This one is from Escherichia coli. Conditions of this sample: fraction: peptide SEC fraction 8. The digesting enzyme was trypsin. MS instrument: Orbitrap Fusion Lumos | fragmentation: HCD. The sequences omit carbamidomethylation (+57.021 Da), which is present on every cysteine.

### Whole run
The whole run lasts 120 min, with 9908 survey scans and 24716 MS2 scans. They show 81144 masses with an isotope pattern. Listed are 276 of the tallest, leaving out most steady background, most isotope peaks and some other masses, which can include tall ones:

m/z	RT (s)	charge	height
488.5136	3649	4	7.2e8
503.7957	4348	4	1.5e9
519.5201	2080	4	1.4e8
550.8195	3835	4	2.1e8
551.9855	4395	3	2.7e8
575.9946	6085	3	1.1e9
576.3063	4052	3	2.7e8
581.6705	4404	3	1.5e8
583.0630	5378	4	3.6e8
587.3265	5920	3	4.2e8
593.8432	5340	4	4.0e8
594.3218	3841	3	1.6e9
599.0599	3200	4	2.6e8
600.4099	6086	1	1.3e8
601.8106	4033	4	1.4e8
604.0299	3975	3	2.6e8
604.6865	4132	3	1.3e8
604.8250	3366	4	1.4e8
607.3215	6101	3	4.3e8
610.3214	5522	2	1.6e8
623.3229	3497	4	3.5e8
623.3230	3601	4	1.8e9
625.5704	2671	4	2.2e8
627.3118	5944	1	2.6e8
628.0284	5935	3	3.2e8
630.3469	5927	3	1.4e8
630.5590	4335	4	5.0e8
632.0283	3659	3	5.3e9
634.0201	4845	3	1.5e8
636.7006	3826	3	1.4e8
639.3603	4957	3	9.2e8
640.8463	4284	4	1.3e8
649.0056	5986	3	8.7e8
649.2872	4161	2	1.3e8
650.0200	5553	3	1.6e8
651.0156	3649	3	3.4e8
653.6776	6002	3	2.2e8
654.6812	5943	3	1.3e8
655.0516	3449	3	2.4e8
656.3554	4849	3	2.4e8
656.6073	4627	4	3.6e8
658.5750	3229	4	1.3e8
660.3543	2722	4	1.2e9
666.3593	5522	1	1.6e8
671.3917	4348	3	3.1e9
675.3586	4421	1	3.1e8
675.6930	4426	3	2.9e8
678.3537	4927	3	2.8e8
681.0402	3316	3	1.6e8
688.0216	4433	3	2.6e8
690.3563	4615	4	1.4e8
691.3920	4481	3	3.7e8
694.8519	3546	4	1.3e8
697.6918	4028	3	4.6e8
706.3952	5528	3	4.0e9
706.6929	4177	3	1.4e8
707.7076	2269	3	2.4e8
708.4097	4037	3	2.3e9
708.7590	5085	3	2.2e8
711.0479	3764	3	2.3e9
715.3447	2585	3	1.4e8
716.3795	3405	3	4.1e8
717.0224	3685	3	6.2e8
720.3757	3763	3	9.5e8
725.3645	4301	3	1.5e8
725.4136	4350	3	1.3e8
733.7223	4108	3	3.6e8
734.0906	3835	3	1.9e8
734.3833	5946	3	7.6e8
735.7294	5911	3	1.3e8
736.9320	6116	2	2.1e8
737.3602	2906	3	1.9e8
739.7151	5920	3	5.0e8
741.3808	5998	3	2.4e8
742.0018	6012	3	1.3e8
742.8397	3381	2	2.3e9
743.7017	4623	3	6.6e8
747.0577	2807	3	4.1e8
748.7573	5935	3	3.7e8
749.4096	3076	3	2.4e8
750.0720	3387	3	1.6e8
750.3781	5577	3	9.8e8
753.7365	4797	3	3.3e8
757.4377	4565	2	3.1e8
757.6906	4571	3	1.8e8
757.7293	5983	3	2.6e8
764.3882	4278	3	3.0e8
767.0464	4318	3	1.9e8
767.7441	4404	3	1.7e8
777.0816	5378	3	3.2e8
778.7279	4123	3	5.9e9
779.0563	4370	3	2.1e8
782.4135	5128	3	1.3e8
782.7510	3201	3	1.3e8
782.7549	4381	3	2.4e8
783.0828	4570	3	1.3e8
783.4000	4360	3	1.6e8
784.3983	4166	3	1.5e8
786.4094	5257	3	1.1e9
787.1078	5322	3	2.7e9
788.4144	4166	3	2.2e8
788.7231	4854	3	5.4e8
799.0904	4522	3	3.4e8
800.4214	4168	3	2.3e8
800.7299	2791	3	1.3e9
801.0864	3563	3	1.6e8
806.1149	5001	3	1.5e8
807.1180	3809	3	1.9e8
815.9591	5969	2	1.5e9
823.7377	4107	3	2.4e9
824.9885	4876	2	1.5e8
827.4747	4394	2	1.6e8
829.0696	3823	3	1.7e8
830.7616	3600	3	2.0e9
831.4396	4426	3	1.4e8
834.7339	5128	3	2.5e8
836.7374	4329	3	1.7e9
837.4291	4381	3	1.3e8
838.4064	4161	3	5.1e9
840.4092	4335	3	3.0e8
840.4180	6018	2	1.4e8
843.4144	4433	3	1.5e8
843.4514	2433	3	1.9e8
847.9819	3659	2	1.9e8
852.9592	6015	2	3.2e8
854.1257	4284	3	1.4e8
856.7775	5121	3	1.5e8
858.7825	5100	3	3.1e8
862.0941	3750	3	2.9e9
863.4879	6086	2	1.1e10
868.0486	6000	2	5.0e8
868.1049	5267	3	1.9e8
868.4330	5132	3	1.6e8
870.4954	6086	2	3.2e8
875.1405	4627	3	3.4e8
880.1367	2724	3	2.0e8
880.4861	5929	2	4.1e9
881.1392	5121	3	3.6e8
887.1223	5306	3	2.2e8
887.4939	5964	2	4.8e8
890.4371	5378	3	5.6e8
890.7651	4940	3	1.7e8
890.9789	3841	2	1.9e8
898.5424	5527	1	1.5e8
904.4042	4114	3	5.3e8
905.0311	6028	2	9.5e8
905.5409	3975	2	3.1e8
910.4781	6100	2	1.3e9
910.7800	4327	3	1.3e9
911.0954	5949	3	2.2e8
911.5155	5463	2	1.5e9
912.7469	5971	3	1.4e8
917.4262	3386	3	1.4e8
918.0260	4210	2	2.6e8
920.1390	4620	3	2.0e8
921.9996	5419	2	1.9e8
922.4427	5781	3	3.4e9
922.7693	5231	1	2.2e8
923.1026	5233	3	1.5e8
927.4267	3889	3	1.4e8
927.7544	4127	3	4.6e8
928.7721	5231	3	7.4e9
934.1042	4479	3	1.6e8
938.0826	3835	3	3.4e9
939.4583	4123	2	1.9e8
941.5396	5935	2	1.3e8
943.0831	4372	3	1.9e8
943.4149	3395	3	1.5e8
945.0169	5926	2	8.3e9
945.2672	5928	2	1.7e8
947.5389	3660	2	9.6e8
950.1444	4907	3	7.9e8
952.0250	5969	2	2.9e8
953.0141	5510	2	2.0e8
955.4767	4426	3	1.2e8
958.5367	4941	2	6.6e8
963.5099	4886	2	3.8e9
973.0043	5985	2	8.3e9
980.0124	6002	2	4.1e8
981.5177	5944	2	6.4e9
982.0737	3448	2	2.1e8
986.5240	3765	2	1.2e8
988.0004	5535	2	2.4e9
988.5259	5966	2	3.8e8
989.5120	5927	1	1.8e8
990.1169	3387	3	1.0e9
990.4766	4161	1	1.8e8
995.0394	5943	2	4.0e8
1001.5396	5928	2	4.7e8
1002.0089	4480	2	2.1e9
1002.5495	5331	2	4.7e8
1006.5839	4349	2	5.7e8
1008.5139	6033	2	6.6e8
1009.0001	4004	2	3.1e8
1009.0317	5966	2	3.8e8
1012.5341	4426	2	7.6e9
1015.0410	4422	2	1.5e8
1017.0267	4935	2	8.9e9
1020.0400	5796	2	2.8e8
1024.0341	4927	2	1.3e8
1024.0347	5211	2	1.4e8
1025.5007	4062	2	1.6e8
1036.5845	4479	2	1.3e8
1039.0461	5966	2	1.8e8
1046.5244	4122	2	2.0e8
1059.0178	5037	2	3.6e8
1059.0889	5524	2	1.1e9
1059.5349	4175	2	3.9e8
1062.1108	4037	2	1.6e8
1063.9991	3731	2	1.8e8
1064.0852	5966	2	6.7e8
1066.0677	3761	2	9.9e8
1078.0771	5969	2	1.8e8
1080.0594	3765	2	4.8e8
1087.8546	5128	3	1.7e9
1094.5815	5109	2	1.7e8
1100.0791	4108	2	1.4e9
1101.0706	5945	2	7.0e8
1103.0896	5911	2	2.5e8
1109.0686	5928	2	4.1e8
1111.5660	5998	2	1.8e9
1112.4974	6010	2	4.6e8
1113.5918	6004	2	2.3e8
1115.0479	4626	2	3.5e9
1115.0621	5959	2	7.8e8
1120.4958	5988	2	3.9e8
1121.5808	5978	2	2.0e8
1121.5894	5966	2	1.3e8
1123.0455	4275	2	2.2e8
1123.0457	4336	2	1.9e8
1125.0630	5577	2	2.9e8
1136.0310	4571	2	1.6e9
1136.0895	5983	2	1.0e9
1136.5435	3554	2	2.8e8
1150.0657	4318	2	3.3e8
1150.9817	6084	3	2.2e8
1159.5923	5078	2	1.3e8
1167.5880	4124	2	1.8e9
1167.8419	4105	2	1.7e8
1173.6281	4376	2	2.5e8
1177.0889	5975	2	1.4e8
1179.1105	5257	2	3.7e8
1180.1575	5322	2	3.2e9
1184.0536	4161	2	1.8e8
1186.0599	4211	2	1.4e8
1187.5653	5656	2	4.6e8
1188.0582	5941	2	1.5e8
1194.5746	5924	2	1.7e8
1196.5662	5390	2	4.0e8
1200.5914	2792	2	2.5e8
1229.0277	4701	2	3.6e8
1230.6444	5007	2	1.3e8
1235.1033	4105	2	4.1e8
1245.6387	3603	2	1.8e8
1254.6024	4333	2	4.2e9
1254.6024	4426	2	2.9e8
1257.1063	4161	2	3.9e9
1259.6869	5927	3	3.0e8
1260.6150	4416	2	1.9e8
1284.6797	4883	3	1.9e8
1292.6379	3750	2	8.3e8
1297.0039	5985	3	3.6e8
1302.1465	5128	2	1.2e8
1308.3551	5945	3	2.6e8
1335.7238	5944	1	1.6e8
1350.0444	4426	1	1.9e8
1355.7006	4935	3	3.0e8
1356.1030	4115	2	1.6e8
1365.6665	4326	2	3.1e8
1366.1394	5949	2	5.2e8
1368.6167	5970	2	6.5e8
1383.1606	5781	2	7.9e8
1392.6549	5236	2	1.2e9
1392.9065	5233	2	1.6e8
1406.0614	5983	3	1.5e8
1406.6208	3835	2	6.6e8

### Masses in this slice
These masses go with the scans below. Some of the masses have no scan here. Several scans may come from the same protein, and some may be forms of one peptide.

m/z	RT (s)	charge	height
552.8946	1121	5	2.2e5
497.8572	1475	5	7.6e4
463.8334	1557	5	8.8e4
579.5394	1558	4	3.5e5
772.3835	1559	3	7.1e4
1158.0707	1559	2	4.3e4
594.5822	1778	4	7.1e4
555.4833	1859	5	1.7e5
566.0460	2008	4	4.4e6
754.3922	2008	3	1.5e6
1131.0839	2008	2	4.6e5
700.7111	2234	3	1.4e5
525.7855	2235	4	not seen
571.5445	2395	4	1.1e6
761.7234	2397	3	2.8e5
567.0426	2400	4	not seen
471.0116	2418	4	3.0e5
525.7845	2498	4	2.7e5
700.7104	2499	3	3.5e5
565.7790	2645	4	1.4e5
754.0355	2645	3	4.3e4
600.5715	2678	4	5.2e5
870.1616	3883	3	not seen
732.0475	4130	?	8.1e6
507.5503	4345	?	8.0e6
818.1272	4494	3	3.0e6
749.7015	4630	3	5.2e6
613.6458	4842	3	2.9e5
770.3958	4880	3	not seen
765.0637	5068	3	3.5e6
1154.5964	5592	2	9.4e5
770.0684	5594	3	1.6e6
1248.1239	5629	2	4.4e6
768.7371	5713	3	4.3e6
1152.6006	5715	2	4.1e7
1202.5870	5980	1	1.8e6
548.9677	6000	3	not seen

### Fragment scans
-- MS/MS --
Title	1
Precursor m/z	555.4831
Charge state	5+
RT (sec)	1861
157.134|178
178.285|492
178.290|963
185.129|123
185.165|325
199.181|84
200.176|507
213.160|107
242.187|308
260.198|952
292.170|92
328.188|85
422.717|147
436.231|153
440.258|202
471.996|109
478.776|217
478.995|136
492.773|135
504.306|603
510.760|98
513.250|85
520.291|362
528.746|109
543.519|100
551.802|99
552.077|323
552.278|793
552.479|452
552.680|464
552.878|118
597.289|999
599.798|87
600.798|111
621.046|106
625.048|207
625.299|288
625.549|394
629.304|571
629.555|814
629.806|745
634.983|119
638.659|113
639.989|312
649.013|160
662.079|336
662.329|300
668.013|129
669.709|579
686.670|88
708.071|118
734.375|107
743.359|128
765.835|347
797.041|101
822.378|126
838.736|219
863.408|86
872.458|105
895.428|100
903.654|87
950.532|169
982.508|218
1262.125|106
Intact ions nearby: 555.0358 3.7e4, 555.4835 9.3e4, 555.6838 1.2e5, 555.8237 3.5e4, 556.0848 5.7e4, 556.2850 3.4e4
Likeliest peptide: KAEGKEDLIPMRPDHGHQMLDDLK (about even, 60%) or none of these (about even, 40%)
Protein: Mannonate dehydratase (uxuA, P24215), if the peptide is right
Fragment ions: y2+ at 260.198, y6+ at 734.375, y10++ at 597.289, y15++ at 895.428, y16+++ at 634.983, b8++ at 436.231, b9++ at 492.773, b22+++ at 838.736, y2-H2O+ at 242.187, y7-H2O++ at 422.717, parent-NH3^5 at 552.077, parent-NH3^5 iso1 at 552.278, parent-NH3^5 iso2 at 552.479, parent-NH3^5 iso3 at 552.680

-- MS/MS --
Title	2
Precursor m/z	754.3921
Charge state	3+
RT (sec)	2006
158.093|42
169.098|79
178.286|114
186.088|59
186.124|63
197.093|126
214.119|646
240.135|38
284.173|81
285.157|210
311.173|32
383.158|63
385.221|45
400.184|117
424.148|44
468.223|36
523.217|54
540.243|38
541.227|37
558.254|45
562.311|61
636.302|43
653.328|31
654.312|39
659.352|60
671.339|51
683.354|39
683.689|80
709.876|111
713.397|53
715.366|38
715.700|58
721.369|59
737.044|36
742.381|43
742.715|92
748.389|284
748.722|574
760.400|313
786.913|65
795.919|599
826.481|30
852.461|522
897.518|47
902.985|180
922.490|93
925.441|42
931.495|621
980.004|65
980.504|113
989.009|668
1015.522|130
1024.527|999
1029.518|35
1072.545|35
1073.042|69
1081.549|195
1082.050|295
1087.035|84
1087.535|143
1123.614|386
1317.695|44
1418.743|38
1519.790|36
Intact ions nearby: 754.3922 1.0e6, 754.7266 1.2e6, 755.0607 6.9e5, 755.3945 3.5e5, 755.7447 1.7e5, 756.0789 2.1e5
Likeliest peptide: VNADGTLATTGHPEALGSALTHK (almost certain, 99%)
Protein: Glutamate--cysteine ligase (gshA, Q8X900)
Fragment ions: y2+ at 284.173, y3+ at 385.221, y7+ at 713.397, y8+ at 826.481, y9+ at 897.518, y11+ at 1123.614, y11++ at 562.311, y13+ at 1317.695, y13++ at 659.352, y14+ at 1418.743, y14++ at 709.876, y15+ at 1519.790, y15++ at 760.400, y16++ at 795.919, y17++ at 852.461, y18++ at 902.985, y19++ at 931.495, y20++ at 989.009, y21++ at 1024.527, y21+++ at 683.354, y22++ at 1081.549, y22+++ at 721.369, b2+ at 214.119, b3+ at 285.157, b4+ at 400.184, b6+ at 558.254, b7+ at 671.339, b8+ at 742.381, y16-H2O++ at 786.913, y19-H2O++ at 922.490, y20-H2O++ at 980.004, y21-H2O++ at 1015.522, y22-H2O++ at 1072.545, y22-NH3++ at 1073.042, b2-NH3+ at 197.093, b4-NH3+ at 383.158, b6-H2O+ at 540.243, b6-NH3+ at 541.227, b7-H2O+ at 653.328, b7-NH3+ at 654.312, b21-H2O++ at 980.504, a2+ at 186.124, parent-H2O+++ at 748.389, parent-NH3+++ at 748.722, NA-CO internal at 158.093, NA internal at 186.088, y21+++ iso1 at 683.689, y22++ iso1 at 1082.050

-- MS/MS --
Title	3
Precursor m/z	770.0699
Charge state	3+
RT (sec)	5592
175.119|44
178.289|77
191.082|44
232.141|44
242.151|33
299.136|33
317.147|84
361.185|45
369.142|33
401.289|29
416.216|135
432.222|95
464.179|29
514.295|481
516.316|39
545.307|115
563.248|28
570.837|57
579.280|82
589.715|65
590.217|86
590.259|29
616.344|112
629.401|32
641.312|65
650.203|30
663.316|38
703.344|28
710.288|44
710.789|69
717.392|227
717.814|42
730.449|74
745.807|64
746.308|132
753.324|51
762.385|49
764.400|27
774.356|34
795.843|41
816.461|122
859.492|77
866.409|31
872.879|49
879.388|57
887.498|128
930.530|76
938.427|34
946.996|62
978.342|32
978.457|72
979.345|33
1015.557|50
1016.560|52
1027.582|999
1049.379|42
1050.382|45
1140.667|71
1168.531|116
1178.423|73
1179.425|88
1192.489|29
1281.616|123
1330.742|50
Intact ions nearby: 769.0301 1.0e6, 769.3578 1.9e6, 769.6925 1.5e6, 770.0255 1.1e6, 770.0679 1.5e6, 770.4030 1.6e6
Likeliest peptide: STQVYGQDVW[Trp->Kynurenin]LPAETLDLIR (highly likely, 90%)
Protein: Isocitrate dehydrogenase [NADP] (icd, P08200)
Fragment ions: y1+ at 175.119, y3+ at 401.289, y4+ at 516.316, y5+ at 629.401, y6+ at 730.449, y7+ at 859.492, y8+ at 930.530, y9+ at 1027.582, y9++ at 514.295, y10+ at 1140.667, y10++ at 570.837, y11+ at 1330.742, y16++ at 946.996, b3+ at 317.147, b4+ at 416.216, b5+ at 579.280, b8+ at 879.388, b9+ at 978.457, b10+ at 1168.531, b11+ at 1281.616, b3-H2O+ at 299.136, parent-NH3+++ at 764.400, YGQD internal at 464.179

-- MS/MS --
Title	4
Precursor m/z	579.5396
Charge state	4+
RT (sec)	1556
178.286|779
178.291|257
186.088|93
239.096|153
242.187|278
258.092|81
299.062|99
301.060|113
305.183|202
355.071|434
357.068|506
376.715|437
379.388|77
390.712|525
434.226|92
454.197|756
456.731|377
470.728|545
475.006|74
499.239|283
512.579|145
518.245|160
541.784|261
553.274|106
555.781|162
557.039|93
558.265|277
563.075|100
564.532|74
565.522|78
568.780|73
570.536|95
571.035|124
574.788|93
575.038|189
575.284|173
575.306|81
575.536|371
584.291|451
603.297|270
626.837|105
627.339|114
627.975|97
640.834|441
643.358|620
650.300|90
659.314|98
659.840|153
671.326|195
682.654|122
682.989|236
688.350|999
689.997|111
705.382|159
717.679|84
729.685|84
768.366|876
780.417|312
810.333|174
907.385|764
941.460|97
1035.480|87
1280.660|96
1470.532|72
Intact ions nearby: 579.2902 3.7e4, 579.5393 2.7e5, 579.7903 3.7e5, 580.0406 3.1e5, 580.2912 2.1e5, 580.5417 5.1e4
Likeliest peptide: IRFPEHCGIGIKPCSEEGTK (almost certain, 99%)
Protein: Isocitrate dehydrogenase [NADP] (icd, P08200)
Fragment ions: y3+ at 305.183, y4+ at 434.226, y6+ at 650.300, y7+ at 810.333, y8+ at 907.385, y8++ at 454.197, y9+ at 1035.480, y9++ at 518.245, y10++ at 574.788, y11++ at 603.297, y12++ at 659.840, y13++ at 688.350, y14++ at 768.366, y14+++ at 512.579, y15+++ at 558.265, y18+++ at 682.654, b5+ at 643.358, b6+ at 780.417, b6++ at 390.712, b7++ at 470.728, b8++ at 499.239, b9++ at 555.781, b10++ at 584.291, b11+ at 1280.660, b11++ at 640.834, b16++ at 941.460, b16+++ at 627.975, b18+++ at 689.997, parent-H2O++++ at 575.038, parent-NH3++++ at 575.284, IK internal at 242.187, PC internal at 258.092, parent-NH3++++ iso1 at 575.536, y18+++ iso1 at 682.989

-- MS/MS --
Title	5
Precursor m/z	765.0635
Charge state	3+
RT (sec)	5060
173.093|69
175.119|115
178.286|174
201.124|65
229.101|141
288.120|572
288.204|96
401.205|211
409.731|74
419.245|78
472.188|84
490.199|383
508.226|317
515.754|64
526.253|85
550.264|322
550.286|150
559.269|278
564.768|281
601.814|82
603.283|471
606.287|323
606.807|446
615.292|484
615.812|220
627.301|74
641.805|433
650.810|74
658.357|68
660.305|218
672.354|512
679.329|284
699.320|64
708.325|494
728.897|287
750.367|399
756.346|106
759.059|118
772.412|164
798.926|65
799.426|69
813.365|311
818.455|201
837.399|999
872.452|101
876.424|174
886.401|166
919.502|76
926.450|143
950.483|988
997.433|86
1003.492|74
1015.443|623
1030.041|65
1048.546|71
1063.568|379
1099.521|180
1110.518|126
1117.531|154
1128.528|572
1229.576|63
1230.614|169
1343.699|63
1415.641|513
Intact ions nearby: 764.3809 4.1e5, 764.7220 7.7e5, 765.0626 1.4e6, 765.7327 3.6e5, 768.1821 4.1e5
Likeliest peptide: YAGQDKVNPGSIILSAEMMLR (almost certain, 99%)
Protein: Isocitrate dehydrogenase [NADP] (icd, P08200)
Fragment ions: y1+ at 175.119, y2+ at 288.204, y3+ at 419.245, y4+ at 550.286, y5+ at 679.329, y6+ at 750.367, y7+ at 837.399, y8+ at 950.483, y9+ at 1063.568, y19++ at 1030.041, b8+ at 876.424, b10++ at 515.754, b11+ at 1117.531, b11++ at 559.269, b12+ at 1230.614, b12++ at 615.812, b13+ at 1343.699, b13++ at 672.354, b14++ at 728.897, b15++ at 772.412, b17++ at 872.452, b19++ at 1003.492, b11-H2O+ at 1099.521, b11-H2O++ at 550.264, b12-H2O++ at 606.807, b16-H2O++ at 798.926, parent-H2O+++ at 759.059, SI internal at 201.124, SAE internal at 288.120, LSAE internal at 401.205, b16-H2O++ iso1 at 799.426

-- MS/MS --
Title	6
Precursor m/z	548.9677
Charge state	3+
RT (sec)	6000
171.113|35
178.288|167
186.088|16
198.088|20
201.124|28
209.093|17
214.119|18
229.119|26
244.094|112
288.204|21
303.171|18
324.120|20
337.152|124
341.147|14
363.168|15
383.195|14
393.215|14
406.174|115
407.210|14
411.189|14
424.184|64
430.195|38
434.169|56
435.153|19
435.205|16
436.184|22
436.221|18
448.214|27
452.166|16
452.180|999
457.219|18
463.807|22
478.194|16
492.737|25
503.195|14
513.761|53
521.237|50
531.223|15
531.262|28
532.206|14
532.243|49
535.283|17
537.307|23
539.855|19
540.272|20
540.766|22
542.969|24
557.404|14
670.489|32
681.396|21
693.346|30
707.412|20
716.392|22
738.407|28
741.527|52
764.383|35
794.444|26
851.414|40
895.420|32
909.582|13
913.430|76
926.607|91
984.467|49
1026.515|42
Likeliest peptide: VNPGSIILSAE[Methyl]MMLR (less likely, 35%) or none of these (more likely than not, 65%)
Protein: Isocitrate dehydrogenase [NADP] (icd, P08200), if the peptide is right
Fragment ions: y2+ at 288.204, y5+ at 693.346, y6+ at 764.383, y7+ at 851.414, y13++ at 716.392, b2+ at 214.119, b7+ at 681.396, parent-H2O+++ at 542.969

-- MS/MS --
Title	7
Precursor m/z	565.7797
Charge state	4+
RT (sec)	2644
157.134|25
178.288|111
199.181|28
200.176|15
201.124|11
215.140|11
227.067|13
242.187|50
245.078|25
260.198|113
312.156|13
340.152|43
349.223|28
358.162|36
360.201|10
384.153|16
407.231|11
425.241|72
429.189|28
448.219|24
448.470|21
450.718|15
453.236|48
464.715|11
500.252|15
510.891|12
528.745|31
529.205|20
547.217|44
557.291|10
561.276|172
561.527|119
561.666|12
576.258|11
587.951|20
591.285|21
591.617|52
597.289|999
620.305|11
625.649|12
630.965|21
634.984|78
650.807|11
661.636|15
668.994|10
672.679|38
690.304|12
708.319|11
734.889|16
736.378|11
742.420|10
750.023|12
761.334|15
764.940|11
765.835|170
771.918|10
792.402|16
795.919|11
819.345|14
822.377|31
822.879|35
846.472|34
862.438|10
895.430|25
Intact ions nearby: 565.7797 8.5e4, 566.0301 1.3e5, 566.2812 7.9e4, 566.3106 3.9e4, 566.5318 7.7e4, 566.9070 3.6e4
Likeliest peptide: EDLIPMRPDHGHQMLDDLK (highly likely, 90%)
Protein: Mannonate dehydratase (uxuA, P24215)
Fragment ions: y2+ at 260.198, y7+ at 862.438, y8++ at 500.252, y10++ at 597.289, y15++ at 895.430, y16+++ at 634.984, y17+++ at 672.679, b2+ at 245.078, b3+ at 358.162, y2-H2O+ at 242.187, b2-H2O+ at 227.067, b3-H2O+ at 340.152, b4-H2O+ at 453.236, parent-H2O++++ at 561.276, parent-NH3++++ at 561.527

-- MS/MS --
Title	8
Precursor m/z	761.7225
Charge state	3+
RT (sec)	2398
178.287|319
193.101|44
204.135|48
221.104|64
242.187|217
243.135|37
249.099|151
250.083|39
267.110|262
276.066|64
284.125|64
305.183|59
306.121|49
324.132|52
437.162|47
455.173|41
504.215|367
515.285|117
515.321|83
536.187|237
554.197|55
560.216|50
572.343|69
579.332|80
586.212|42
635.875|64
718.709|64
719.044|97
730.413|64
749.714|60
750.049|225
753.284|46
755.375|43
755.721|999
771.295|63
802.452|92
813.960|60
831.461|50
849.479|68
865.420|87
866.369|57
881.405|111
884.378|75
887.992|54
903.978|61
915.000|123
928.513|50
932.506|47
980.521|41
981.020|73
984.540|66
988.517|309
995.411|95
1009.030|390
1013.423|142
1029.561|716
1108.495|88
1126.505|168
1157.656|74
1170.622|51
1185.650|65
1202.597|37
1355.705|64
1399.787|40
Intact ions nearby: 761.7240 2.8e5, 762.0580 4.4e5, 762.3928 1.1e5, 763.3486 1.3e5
Likeliest peptide: EHGMMANIEIKPTTGTGPLTGK (almost certain, 99%)
Protein: Glycerophosphodiester phosphodiesterase, cytoplasmic (ugpQ, P10908)
Fragment ions: y2+ at 204.135, y3+ at 305.183, y5+ at 515.321, y6+ at 572.343, y8+ at 730.413, y9+ at 831.461, y10+ at 932.506, y11+ at 1029.561, y11++ at 515.285, y12+ at 1157.656, y12++ at 579.332, y13++ at 635.875, y14+ at 1399.787, y16++ at 813.960, y17++ at 849.479, y18++ at 915.000, y19++ at 980.521, y20++ at 1009.030, y21+++ at 718.709, b2+ at 267.110, b3+ at 324.132, b4+ at 455.173, b5+ at 586.212, b7+ at 771.295, b8+ at 884.378, b9+ at 1013.423, b10+ at 1126.505, b2-H2O+ at 249.099, b3-H2O+ at 306.121, b4-H2O+ at 437.162, b7-H2O+ at 753.284, b8-H2O+ at 866.369, b9-H2O+ at 995.411, b10-H2O+ at 1108.495, parent-H2O+++ at 755.721, IK internal at 242.187, IE internal at 243.135, y21+++ iso1 at 719.044, y19++ iso1 at 981.020

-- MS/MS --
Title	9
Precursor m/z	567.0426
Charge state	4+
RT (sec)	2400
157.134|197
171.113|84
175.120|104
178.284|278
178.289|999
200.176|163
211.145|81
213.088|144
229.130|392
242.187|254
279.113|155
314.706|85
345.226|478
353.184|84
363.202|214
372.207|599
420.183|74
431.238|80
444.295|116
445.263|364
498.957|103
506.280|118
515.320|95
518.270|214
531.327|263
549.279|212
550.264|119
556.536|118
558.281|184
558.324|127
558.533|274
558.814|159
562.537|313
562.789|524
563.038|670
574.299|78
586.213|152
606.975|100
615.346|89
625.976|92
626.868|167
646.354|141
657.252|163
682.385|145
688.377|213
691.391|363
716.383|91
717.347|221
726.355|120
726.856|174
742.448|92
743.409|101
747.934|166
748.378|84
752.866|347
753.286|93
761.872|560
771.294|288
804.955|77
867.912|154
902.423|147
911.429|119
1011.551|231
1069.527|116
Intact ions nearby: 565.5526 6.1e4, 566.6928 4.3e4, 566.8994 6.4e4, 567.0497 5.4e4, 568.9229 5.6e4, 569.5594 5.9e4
Likeliest peptide: EHGMMANIEIKPTTGT[Dehydrated]GPLTGK (less likely, 15%) or EHGMMANIEIKPTT[Dehydrated]GTGPLTGK (less likely, 15%) or none of these (more likely than not, 70%)
Protein: Glycerophosphodiester phosphodiesterase, cytoplasmic (ugpQ, P10908), if the peptide is right
Fragment ions (top candidate): y5+ at 515.320, y11+ at 1011.551, y11++ at 506.280, y13++ at 626.868, y14++ at 691.391, y15++ at 747.934, y15+++ at 498.957, y16++ at 804.955, b5+ at 586.213, b6+ at 657.252, b7+ at 771.294, b13++ at 726.856, y14-H2O++ at 682.385, b7-H2O+ at 753.286, parent-H2O++++ at 562.537, parent-NH3++++ at 562.789, parent-NH3++++ iso1 at 563.038

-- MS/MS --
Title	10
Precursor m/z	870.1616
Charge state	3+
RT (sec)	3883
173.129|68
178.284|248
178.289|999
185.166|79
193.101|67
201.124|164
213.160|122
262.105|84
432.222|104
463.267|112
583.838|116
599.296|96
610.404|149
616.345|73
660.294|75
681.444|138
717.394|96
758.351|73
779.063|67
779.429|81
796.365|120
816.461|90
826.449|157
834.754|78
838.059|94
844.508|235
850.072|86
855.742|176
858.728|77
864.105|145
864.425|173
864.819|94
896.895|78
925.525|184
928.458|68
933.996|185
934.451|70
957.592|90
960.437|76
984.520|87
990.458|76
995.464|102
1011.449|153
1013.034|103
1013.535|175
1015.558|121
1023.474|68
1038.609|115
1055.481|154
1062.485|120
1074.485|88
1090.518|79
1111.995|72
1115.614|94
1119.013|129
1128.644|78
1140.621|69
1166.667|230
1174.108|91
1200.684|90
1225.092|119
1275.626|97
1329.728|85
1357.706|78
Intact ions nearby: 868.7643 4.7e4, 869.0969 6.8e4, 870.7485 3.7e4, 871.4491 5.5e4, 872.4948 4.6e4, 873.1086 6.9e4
Likeliest peptide: RLQINSNVLQIENELYAPIRPK (highly likely, 90%)
Protein: Glutamate--cysteine ligase (gshA, Q8X900)
Fragment ions: y5+ at 610.404, y6+ at 681.444, y7+ at 844.508, y8+ at 957.592, y10+ at 1200.684, y11+ at 1329.728, b7+ at 826.449, b8+ at 925.525, b8++ at 463.267, b9+ at 1038.609, b10+ at 1166.667, b10++ at 583.838

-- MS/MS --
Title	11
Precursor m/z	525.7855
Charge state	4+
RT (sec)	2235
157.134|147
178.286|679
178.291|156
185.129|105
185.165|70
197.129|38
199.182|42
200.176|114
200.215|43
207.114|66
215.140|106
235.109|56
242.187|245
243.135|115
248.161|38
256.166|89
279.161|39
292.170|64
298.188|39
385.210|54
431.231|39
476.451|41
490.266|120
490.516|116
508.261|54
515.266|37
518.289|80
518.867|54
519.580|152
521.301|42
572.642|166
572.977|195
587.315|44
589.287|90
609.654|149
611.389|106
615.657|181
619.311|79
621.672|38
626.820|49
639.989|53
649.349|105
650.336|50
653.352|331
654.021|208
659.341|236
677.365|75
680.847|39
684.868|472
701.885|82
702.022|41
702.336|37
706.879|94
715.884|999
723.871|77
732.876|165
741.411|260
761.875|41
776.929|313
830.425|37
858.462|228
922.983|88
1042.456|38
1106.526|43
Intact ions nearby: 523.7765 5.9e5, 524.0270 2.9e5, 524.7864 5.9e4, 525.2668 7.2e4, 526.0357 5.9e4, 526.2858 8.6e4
Likeliest peptide: no confident match

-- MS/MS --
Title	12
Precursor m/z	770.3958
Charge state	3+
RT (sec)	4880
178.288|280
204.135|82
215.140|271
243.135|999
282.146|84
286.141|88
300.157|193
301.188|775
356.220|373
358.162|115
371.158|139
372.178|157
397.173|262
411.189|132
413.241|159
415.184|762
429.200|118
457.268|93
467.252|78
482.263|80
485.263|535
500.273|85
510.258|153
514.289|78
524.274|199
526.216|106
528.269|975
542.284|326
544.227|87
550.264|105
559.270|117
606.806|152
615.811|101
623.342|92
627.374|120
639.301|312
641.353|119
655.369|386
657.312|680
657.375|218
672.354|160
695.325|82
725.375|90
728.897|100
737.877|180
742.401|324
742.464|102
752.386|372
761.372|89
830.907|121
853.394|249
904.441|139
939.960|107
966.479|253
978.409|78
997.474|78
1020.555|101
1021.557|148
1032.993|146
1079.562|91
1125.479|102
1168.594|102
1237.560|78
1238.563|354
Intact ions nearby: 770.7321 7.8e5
Likeliest peptide: YAGQDKVNPGSIILSAEM[Oxidation]MLR (about even, 45%) or YAGQDKVNPGSIILSAEMM[Oxidation]LR (about even, 45%)
Protein: Isocitrate dehydrogenase [NADP] (icd, P08200)
Fragment ions (top candidate): y5+ at 695.325, y7+ at 853.394, y8+ at 966.479, y9+ at 1079.562, b11++ at 559.270, b12++ at 615.811, b13++ at 672.354, b14++ at 728.897, b11-H2O++ at 550.264, b12-H2O++ at 606.806

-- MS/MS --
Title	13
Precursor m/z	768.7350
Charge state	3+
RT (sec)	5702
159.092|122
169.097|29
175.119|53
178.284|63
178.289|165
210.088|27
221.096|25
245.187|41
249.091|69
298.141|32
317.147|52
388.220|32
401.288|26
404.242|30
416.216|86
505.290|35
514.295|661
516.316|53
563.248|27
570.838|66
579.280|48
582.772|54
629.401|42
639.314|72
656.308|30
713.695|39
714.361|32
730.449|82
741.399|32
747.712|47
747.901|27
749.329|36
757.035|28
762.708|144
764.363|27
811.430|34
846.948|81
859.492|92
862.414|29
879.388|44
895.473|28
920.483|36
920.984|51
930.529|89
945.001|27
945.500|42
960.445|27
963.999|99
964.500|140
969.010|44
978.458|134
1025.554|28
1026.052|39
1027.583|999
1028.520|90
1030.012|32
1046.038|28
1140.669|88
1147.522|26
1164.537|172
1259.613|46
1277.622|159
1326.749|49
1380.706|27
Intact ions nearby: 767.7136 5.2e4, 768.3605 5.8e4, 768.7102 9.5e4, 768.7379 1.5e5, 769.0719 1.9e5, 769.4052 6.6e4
Compared with scan 3, the neutral mass is about 4.00 Da lighter. The peaks in common include that scan's y5+, y6+, y7+, y8+, y9+, y9++, y10+ and y10++. Moved by the same mass, divided by the ion's charge: that scan's b10+ to 1164.537, b11+ to 1277.622, y11+ to 1326.749, y16++ to 945.001.
Likeliest peptide: STQVYGQDVWLPAETLDLIR (almost certain, 99%)
Protein: Isocitrate dehydrogenase [NADP] (icd, P08200)
Fragment ions: y1+ at 175.119, y3+ at 401.288, y4+ at 516.316, y5+ at 629.401, y6+ at 730.449, y7+ at 859.492, y8+ at 930.529, y9+ at 1027.583, y9++ at 514.295, y10+ at 1140.669, y10++ at 570.838, y11+ at 1326.749, y16++ at 945.001, b3+ at 317.147, b4+ at 416.216, b5+ at 579.280, b7+ at 764.363, b8+ at 879.388, b9+ at 978.458, b10+ at 1164.537, b11+ at 1277.622, y9-H2O++ at 505.290, b9-H2O+ at 960.445, b11-H2O+ at 1259.613, a4+ at 388.220, PA internal at 169.097, PAE internal at 298.141, imm. W at 159.092, y16++ iso1 at 945.500

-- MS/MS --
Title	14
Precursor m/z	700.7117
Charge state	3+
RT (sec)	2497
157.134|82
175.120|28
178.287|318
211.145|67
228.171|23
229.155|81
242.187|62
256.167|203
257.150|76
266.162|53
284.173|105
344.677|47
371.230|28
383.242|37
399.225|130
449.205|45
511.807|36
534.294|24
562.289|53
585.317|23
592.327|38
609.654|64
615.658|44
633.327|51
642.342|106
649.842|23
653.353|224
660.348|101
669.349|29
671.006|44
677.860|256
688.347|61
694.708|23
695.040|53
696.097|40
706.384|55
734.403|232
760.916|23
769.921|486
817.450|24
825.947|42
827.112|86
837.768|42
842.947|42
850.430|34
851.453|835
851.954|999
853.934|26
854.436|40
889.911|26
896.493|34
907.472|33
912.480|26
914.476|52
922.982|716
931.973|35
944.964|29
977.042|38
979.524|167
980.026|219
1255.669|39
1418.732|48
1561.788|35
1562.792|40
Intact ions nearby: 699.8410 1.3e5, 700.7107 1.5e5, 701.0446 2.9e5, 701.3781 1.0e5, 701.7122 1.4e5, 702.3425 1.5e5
Likeliest peptide: AAIE[Methyl]YAIANDRDSVTLVHK (highly likely, 90%)
Protein: Isocitrate dehydrogenase [NADP] (icd, P08200)
Fragment ions: y2+ at 284.173, y3+ at 383.242, y10++ at 585.317, y11++ at 642.342, y12++ at 677.860, y13++ at 734.403, y14++ at 769.921, y15++ at 851.453, y16++ at 922.982, y16+++ at 615.658, y17++ at 979.524, y17+++ at 653.353, b3+ at 256.167, b4+ at 399.225, b5+ at 562.289, b6+ at 633.327, b8+ at 817.450, y2-H2O+ at 266.162, y12-NH3++ at 669.349, y14-H2O++ at 760.916, y15-NH3++ at 842.947, a3+ at 228.171, a4+ at 371.230, a5+ at 534.294, parent-H2O+++ at 694.708, parent-NH3+++ at 695.040, IE[Methyl]-CO internal at 229.155, IE[Methyl] internal at 257.150, y15++ iso1 at 851.954, y17++ iso1 at 980.026

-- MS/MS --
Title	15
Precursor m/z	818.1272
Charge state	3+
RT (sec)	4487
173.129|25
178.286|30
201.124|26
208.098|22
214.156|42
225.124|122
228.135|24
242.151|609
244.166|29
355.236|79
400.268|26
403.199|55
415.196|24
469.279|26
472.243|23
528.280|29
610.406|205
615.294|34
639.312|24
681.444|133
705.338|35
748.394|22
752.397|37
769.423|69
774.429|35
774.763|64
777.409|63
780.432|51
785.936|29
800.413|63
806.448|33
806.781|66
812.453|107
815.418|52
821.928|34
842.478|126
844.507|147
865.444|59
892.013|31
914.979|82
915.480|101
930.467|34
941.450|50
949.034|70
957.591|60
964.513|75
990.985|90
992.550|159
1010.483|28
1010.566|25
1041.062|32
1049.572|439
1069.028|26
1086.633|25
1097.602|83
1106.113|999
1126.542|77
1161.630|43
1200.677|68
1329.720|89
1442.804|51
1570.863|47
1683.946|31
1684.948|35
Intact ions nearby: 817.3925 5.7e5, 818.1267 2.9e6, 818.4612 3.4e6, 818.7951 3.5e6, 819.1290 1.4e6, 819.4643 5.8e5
Relative to scan 10, the neutral mass is about 156.10 Da lighter. Shared peaks include that scan's y5+, y6+, y7+, y8+, y10+ and y11+. Moved by the same mass: that scan's b8+ to 769.423 (b7+ here), b10+ to 1010.566 (b9+ here).
Likeliest peptide: LQINSNVLQIENELYAPIRPK (almost certain, 99%)
Protein: Glutamate--cysteine ligase (gshA, Q8X900)
Fragment ions: y2+ at 244.166, y3+ at 400.268, y5+ at 610.406, y6+ at 681.444, y7+ at 844.507, y8+ at 957.591, y9+ at 1086.633, y10+ at 1200.677, y11+ at 1329.720, y12+ at 1442.804, y13+ at 1570.863, y13++ at 785.936, y14+ at 1683.946, y14++ at 842.478, y15++ at 892.013, y16++ at 949.034, y17++ at 992.550, y18++ at 1049.572, y19++ at 1106.113, y20+++ at 780.432, b2+ at 242.151, b3+ at 355.236, b4+ at 469.279, b7+ at 769.423, b9+ at 1010.566, y18-NH3++ at 1041.062, y19-NH3++ at 1097.602, y20-NH3++ at 1161.630, b2-NH3+ at 225.124, b7-NH3+ at 752.397, a2+ at 214.156, parent-NH3+++ at 812.453, IN internal at 228.135, NSNV internal at 415.196, y14+ iso1 at 1684.948

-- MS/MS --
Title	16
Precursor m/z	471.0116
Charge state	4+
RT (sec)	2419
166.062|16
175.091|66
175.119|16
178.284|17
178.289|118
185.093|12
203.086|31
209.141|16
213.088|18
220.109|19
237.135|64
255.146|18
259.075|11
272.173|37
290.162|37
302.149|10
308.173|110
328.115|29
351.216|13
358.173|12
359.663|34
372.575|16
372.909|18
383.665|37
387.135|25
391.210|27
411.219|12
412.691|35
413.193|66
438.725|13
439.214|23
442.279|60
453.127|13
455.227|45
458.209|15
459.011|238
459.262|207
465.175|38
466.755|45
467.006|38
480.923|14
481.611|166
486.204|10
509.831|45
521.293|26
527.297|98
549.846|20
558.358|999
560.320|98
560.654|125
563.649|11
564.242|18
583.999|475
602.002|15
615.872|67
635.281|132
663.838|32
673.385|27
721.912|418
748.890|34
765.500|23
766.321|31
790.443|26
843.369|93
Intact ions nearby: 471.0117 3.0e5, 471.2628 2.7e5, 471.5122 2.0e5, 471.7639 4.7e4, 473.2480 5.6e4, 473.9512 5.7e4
Likeliest peptide: MAVHPDDPPRPILGLPR (almost certain, 99%)
Protein: Mannonate dehydratase (uxuA, P24215)
Fragment ions: y1+ at 175.119, y2+ at 272.173, y4+ at 442.279, y7+ at 765.500, y9++ at 509.831, y10++ at 558.358, y10+++ at 372.575, y11++ at 615.872, y12++ at 673.385, y13++ at 721.912, y13+++ at 481.611, y14++ at 790.443, y14+++ at 527.297, y15+++ at 560.320, y16+++ at 583.999, b2+ at 203.086, b4+ at 439.214, b4++ at 220.109, b7+ at 766.321, b7++ at 383.665, b12++ at 663.838, b14++ at 748.890, y2-NH3+ at 255.146, y10-NH3++ at 549.846, a2+ at 175.091, a4+ at 411.219, parent-NH3++++ at 466.755, PD-CO internal at 185.093, VH-CO internal at 209.141, PD internal at 213.088, VH internal at 237.135, AVH internal at 308.173, PDD internal at 328.115, PPR internal at 351.216, HPDD internal at 465.175, y10+++ iso1 at 372.909, parent-NH3++++ iso1 at 467.006, y15+++ iso1 at 560.654

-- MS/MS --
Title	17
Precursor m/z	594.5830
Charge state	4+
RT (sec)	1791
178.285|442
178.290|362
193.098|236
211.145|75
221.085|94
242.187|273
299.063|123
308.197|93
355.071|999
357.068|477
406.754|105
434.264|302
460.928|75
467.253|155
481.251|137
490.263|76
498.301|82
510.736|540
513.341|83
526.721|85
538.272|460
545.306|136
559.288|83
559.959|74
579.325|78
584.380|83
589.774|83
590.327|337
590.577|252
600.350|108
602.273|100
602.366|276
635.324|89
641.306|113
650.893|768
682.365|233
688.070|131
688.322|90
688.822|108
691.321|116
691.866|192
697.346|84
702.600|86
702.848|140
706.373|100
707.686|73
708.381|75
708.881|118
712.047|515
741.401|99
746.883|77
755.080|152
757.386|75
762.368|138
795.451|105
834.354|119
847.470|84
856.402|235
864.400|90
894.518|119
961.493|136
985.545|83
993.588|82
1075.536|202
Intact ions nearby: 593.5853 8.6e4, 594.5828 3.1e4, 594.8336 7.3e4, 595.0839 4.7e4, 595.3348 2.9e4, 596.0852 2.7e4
Likeliest peptide: LKYAHAGGYNPPIVVIHGNQVK (almost certain, 99%)
Protein: GTPase Der (der, P0A6P6)
Fragment ions: y5+ at 545.306, y6+ at 682.365, y7+ at 795.451, y8+ at 894.518, y9+ at 993.588, y11++ at 602.366, y12++ at 650.893, y12+++ at 434.264, y20+++ at 712.047, b2+ at 242.187, b7+ at 741.401, b9+ at 961.493, b9++ at 481.251, b10+ at 1075.536, b10++ at 538.272, b12++ at 635.324, b13++ at 691.866, b16++ at 847.470, parent-NH3++++ at 590.327, PPI internal at 308.197, parent-NH3++++ iso1 at 590.577

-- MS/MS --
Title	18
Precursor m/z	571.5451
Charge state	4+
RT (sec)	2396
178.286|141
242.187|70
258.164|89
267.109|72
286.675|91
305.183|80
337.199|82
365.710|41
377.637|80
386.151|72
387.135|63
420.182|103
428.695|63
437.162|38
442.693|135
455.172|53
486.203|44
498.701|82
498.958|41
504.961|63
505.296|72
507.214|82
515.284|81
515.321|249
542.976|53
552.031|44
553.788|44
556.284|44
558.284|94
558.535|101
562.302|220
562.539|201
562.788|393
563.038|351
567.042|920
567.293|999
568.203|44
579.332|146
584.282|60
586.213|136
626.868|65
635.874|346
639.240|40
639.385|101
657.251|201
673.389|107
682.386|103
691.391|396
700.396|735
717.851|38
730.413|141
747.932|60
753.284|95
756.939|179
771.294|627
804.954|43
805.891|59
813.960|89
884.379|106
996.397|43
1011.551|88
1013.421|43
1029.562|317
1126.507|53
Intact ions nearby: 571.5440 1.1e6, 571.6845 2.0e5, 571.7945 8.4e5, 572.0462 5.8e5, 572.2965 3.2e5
The same neutral mass as scan 8, at another charge and at about the same time. Recurring here: that scan's y3+, y5+, y8+, y11+, y11++, y12++, y13++ and y16++.
Likeliest peptide: EHGMMANIEIKPTTGTGPLTGK (almost certain, 99%)
Protein: Glycerophosphodiester phosphodiesterase, cytoplasmic (ugpQ, P10908)
Fragment ions: y3+ at 305.183, y5+ at 515.321, y5++ at 258.164, y6++ at 286.675, y7+ at 673.389, y7++ at 337.199, y8+ at 730.413, y8++ at 365.710, y11+ at 1029.562, y11++ at 515.284, y12++ at 579.332, y13++ at 635.874, y14++ at 700.396, y15++ at 756.939, y15+++ at 504.961, y16++ at 813.960, y16+++ at 542.976, b2+ at 267.109, b4+ at 455.172, b5+ at 586.213, b6+ at 657.251, b7+ at 771.294, b7++ at 386.151, b8+ at 884.379, b8++ at 442.693, b9+ at 1013.421, b9++ at 507.214, b10+ at 1126.507, b15++ at 805.891, y11-H2O+ at 1011.551, y13-H2O++ at 626.868, y14-H2O++ at 691.391, y15-H2O++ at 747.932, y16-H2O++ at 804.954, b4-H2O+ at 437.162, b5-H2O+ at 568.203, b6-H2O+ at 639.240, b7-H2O+ at 753.284, b7-NH3++ at 377.637, b9-NH3+ at 996.397, b9-NH3++ at 498.701, b13-H2O++ at 717.851, parent-H2O++++ at 567.042, parent-NH3++++ at 567.293, IK internal at 242.187, y15+++ iso1 at 505.296

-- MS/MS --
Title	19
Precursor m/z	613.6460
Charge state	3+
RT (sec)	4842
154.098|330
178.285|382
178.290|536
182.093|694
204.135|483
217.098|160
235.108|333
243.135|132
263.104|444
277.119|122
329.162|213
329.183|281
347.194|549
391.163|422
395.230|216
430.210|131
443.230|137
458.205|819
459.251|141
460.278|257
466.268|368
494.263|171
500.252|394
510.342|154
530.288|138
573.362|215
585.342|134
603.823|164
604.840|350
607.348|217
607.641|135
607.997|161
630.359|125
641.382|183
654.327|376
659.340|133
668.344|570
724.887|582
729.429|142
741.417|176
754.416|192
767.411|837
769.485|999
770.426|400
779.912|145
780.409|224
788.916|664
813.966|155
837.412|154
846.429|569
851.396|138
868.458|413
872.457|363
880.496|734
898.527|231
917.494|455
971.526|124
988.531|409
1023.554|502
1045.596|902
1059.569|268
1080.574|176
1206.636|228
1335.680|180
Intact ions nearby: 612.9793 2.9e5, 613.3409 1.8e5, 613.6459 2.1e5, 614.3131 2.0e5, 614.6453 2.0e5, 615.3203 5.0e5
Likeliest peptide: FDQIEFAAFEMHILK (almost certain, 99%)
Protein: Mannonate dehydratase (uxuA, P24215)
Fragment ions: y4+ at 510.342, y5+ at 641.382, y6+ at 770.426, y7+ at 917.494, y7++ at 459.251, y8+ at 988.531, y9+ at 1059.569, y9++ at 530.288, y10+ at 1206.636, y10++ at 603.823, y11+ at 1335.680, y11++ at 668.344, y12++ at 724.887, y13++ at 788.916, y14++ at 846.429, b2+ at 263.104, b3+ at 391.163, b7+ at 851.396, y11-H2O++ at 659.340, y13-H2O++ at 779.912, y13-NH3++ at 780.409, a2+ at 235.108, parent-H2O+++ at 607.641

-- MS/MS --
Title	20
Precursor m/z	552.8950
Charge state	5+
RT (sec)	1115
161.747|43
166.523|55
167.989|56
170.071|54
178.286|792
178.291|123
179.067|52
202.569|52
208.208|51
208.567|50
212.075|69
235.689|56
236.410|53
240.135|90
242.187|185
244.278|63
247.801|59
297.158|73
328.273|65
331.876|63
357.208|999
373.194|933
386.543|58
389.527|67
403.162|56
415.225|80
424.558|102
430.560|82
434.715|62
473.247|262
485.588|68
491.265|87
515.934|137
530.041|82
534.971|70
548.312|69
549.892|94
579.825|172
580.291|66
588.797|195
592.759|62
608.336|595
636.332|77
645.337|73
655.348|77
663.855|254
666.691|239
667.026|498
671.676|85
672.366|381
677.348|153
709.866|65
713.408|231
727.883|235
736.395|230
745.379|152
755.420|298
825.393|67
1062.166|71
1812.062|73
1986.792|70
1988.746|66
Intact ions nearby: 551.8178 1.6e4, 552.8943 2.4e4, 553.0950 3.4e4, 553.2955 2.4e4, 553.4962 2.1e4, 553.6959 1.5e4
Likeliest peptide: unidentified

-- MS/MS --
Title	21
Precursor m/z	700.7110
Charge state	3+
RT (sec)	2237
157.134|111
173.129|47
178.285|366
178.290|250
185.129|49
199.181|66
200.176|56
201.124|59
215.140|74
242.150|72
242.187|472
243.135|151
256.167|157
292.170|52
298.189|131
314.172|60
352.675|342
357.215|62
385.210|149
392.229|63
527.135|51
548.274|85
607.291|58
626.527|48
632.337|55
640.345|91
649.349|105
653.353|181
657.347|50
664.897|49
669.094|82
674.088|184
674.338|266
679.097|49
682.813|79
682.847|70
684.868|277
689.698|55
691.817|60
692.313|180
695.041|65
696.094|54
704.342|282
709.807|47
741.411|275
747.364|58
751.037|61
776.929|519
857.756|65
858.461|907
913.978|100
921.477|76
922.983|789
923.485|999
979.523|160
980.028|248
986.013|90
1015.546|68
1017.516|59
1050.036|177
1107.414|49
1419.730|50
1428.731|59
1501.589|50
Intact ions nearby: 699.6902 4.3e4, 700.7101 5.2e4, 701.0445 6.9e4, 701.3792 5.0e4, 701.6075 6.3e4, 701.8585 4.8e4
Likeliest peptide: unassigned

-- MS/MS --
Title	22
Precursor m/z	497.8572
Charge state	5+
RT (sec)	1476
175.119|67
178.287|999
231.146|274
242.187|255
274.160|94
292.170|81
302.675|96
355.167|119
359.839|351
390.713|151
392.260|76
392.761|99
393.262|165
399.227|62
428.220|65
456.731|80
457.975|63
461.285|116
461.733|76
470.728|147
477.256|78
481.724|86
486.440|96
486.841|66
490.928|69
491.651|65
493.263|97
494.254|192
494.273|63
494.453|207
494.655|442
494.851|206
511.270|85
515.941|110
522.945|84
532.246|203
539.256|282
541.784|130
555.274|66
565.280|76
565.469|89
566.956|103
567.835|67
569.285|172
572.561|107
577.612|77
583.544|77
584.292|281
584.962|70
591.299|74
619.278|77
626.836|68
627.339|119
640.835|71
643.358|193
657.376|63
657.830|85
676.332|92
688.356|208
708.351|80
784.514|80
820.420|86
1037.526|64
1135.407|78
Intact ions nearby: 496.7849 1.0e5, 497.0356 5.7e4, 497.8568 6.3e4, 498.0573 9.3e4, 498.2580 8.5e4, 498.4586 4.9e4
Relative to scan 4, this peptide measures about 170.12 Da heavier. Shared peaks include that scan's b5+, b6++, b7++, b10++ and b11++. Moved by the same mass, divided by the ion's charge: scan 4's y6+ to 820.420 (y7+ here), y8++ to 539.256 (y9++ here), y11++ to 688.356 (y12++ here), y14+++ to 569.285 (y15+++ here).
Likeliest peptide: IRFPEHCGIGIKPCSEE[Methyl]GTKR (more likely than not, 65%) or IRFPEHCGIGIKPCSE[Methyl]EGTKR (less likely, 20%)
Protein: Isocitrate dehydrogenase [NADP] (icd, P08200)
Fragment ions (top candidate): y1+ at 175.119, y4+ at 461.285, y4++ at 231.146, y5++ at 302.675, y7+ at 820.420, y9++ at 539.256, y9+++ at 359.839, y12++ at 688.356, y14+++ at 515.941, y15+++ at 569.285, b5+ at 643.358, b6++ at 390.713, b7++ at 470.728, b10++ at 584.292, b11++ at 640.835, b15+++ at 584.962, y8-H2O++ at 481.724, parent-H2O^5 at 494.254, parent-NH3^5 at 494.453, parent-NH3^5 iso1 at 494.655, parent-NH3^5 iso2 at 494.851

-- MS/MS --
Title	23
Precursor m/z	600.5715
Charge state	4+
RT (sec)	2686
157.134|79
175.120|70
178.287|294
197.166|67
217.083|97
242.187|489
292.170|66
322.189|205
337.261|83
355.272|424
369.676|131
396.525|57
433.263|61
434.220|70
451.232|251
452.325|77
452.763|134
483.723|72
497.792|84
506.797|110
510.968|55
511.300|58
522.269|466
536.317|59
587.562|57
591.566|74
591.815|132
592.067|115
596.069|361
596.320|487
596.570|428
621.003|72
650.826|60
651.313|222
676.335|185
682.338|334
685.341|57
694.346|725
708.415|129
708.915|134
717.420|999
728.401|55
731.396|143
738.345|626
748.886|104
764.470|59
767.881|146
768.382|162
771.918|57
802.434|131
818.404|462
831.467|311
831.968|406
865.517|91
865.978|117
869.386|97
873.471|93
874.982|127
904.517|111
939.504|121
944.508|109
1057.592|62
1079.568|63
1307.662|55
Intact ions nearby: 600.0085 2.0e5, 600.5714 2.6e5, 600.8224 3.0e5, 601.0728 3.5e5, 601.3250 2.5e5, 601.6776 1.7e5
Likeliest peptide: KLIPPSQTFPRPAPMSEAEFR (almost certain, 99%)
Protein: Transaldolase A (talA, P0A869)
Fragment ions: y1+ at 175.120, y2+ at 322.189, y3+ at 451.232, y4+ at 522.269, y5+ at 651.313, y6+ at 738.345, y6++ at 369.676, y7+ at 869.386, y8++ at 483.723, y12++ at 694.346, y13++ at 767.881, y14++ at 818.404, y18+++ at 682.338, b2+ at 242.187, b3+ at 355.272, b4+ at 452.325, b7+ at 764.470, b8+ at 865.517, b8++ at 433.263, b9++ at 506.797, b13++ at 717.420, b14+++ at 510.968, b15++ at 831.467, b16++ at 874.982, b17++ at 939.504, y12-H2O++ at 685.341, b3-H2O+ at 337.261, b9-H2O++ at 497.792, b13-H2O++ at 708.415, b16-H2O++ at 865.978, parent-H2O++++ at 596.069, parent-NH3++++ at 596.320, SE internal at 217.083, b14+++ iso1 at 511.300, parent-NH3++++ iso1 at 596.570, b13-H2O++ iso1 at 708.915, y13++ iso1 at 768.382, b15++ iso1 at 831.968

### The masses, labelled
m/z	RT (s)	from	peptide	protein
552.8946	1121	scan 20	unknown	-
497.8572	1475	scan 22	IRFPEHCGIGIKPCSEE[Methyl]GTKR (site uncertain)	icd
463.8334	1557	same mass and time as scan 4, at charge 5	IRFPEHCGIGIKPCSEEGTK	icd
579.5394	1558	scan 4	IRFPEHCGIGIKPCSEEGTK	icd
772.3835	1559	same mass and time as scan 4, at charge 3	IRFPEHCGIGIKPCSEEGTK	icd
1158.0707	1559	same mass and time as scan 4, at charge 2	IRFPEHCGIGIKPCSEEGTK	icd
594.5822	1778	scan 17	LKYAHAGGYNPPIVVIHGNQVK	der
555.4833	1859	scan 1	KAEGKEDLIPMRPDHGHQMLDDLK (uncertain)	uxuA, if the peptide is right
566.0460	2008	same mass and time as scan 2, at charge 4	VNADGTLATTGHPEALGSALTHK	gshA
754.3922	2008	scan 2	VNADGTLATTGHPEALGSALTHK	gshA
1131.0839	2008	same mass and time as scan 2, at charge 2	VNADGTLATTGHPEALGSALTHK	gshA
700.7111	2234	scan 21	unknown	-
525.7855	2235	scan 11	unknown	-
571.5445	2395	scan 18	EHGMMANIEIKPTTGTGPLTGK	ugpQ
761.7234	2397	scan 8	EHGMMANIEIKPTTGTGPLTGK	ugpQ
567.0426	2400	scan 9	EHGMMANIEIKPTTGT[Dehydrated]GPLTGK (only a guess)	ugpQ, if the peptide is right
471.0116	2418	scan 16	MAVHPDDPPRPILGLPR	uxuA
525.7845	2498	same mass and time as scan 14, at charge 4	AAIE[Methyl]YAIANDRDSVTLVHK	icd
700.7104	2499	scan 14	AAIE[Methyl]YAIANDRDSVTLVHK	icd
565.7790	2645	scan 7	EDLIPMRPDHGHQMLDDLK	uxuA
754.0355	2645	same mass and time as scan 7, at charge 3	EDLIPMRPDHGHQMLDDLK	uxuA
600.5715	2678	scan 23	KLIPPSQTFPRPAPMSEAEFR	talA
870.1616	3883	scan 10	RLQINSNVLQIENELYAPIRPK	gshA
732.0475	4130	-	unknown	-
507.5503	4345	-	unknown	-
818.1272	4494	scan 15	LQINSNVLQIENELYAPIRPK	gshA
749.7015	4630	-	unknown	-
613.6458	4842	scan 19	FDQIEFAAFEMHILK	uxuA
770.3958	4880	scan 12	YAGQDKVNPGSIILSAEM[Oxidation]MLR (site uncertain)	icd
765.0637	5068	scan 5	YAGQDKVNPGSIILSAEMMLR	icd
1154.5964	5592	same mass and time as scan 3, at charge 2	STQVYGQDVW[Trp->Kynurenin]LPAETLDLIR	icd
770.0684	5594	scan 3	STQVYGQDVW[Trp->Kynurenin]LPAETLDLIR	icd
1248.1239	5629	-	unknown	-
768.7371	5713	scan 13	STQVYGQDVWLPAETLDLIR	icd
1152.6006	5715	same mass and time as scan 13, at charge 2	STQVYGQDVWLPAETLDLIR	icd
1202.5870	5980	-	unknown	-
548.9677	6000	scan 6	VNPGSIILSAE[Methyl]MMLR (only a guess)	icd, if the peptide is right

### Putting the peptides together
- Scans 2, 10 and 15: 3 peptides of Glutamate--cysteine ligase (gshA, Q8X900). These scans cover residues 33-55 and 285-306 of its 518 residues.
- Scans 3, 4, 5, 12, 13, 14 and 22: 5 peptides of Isocitrate dehydrogenase [NADP] (icd, P08200). These scans cover residues 74-93, 188-208, 212-230 and 345-365 of its 416 residues. Scan 6 may belong here too.
- Scans 7, 16 and 19: 3 peptides of Mannonate dehydratase (uxuA, P24215). These scans cover residues 128-142, 230-246 and 343-361 of its 394 residues. Scan 1 may belong here too.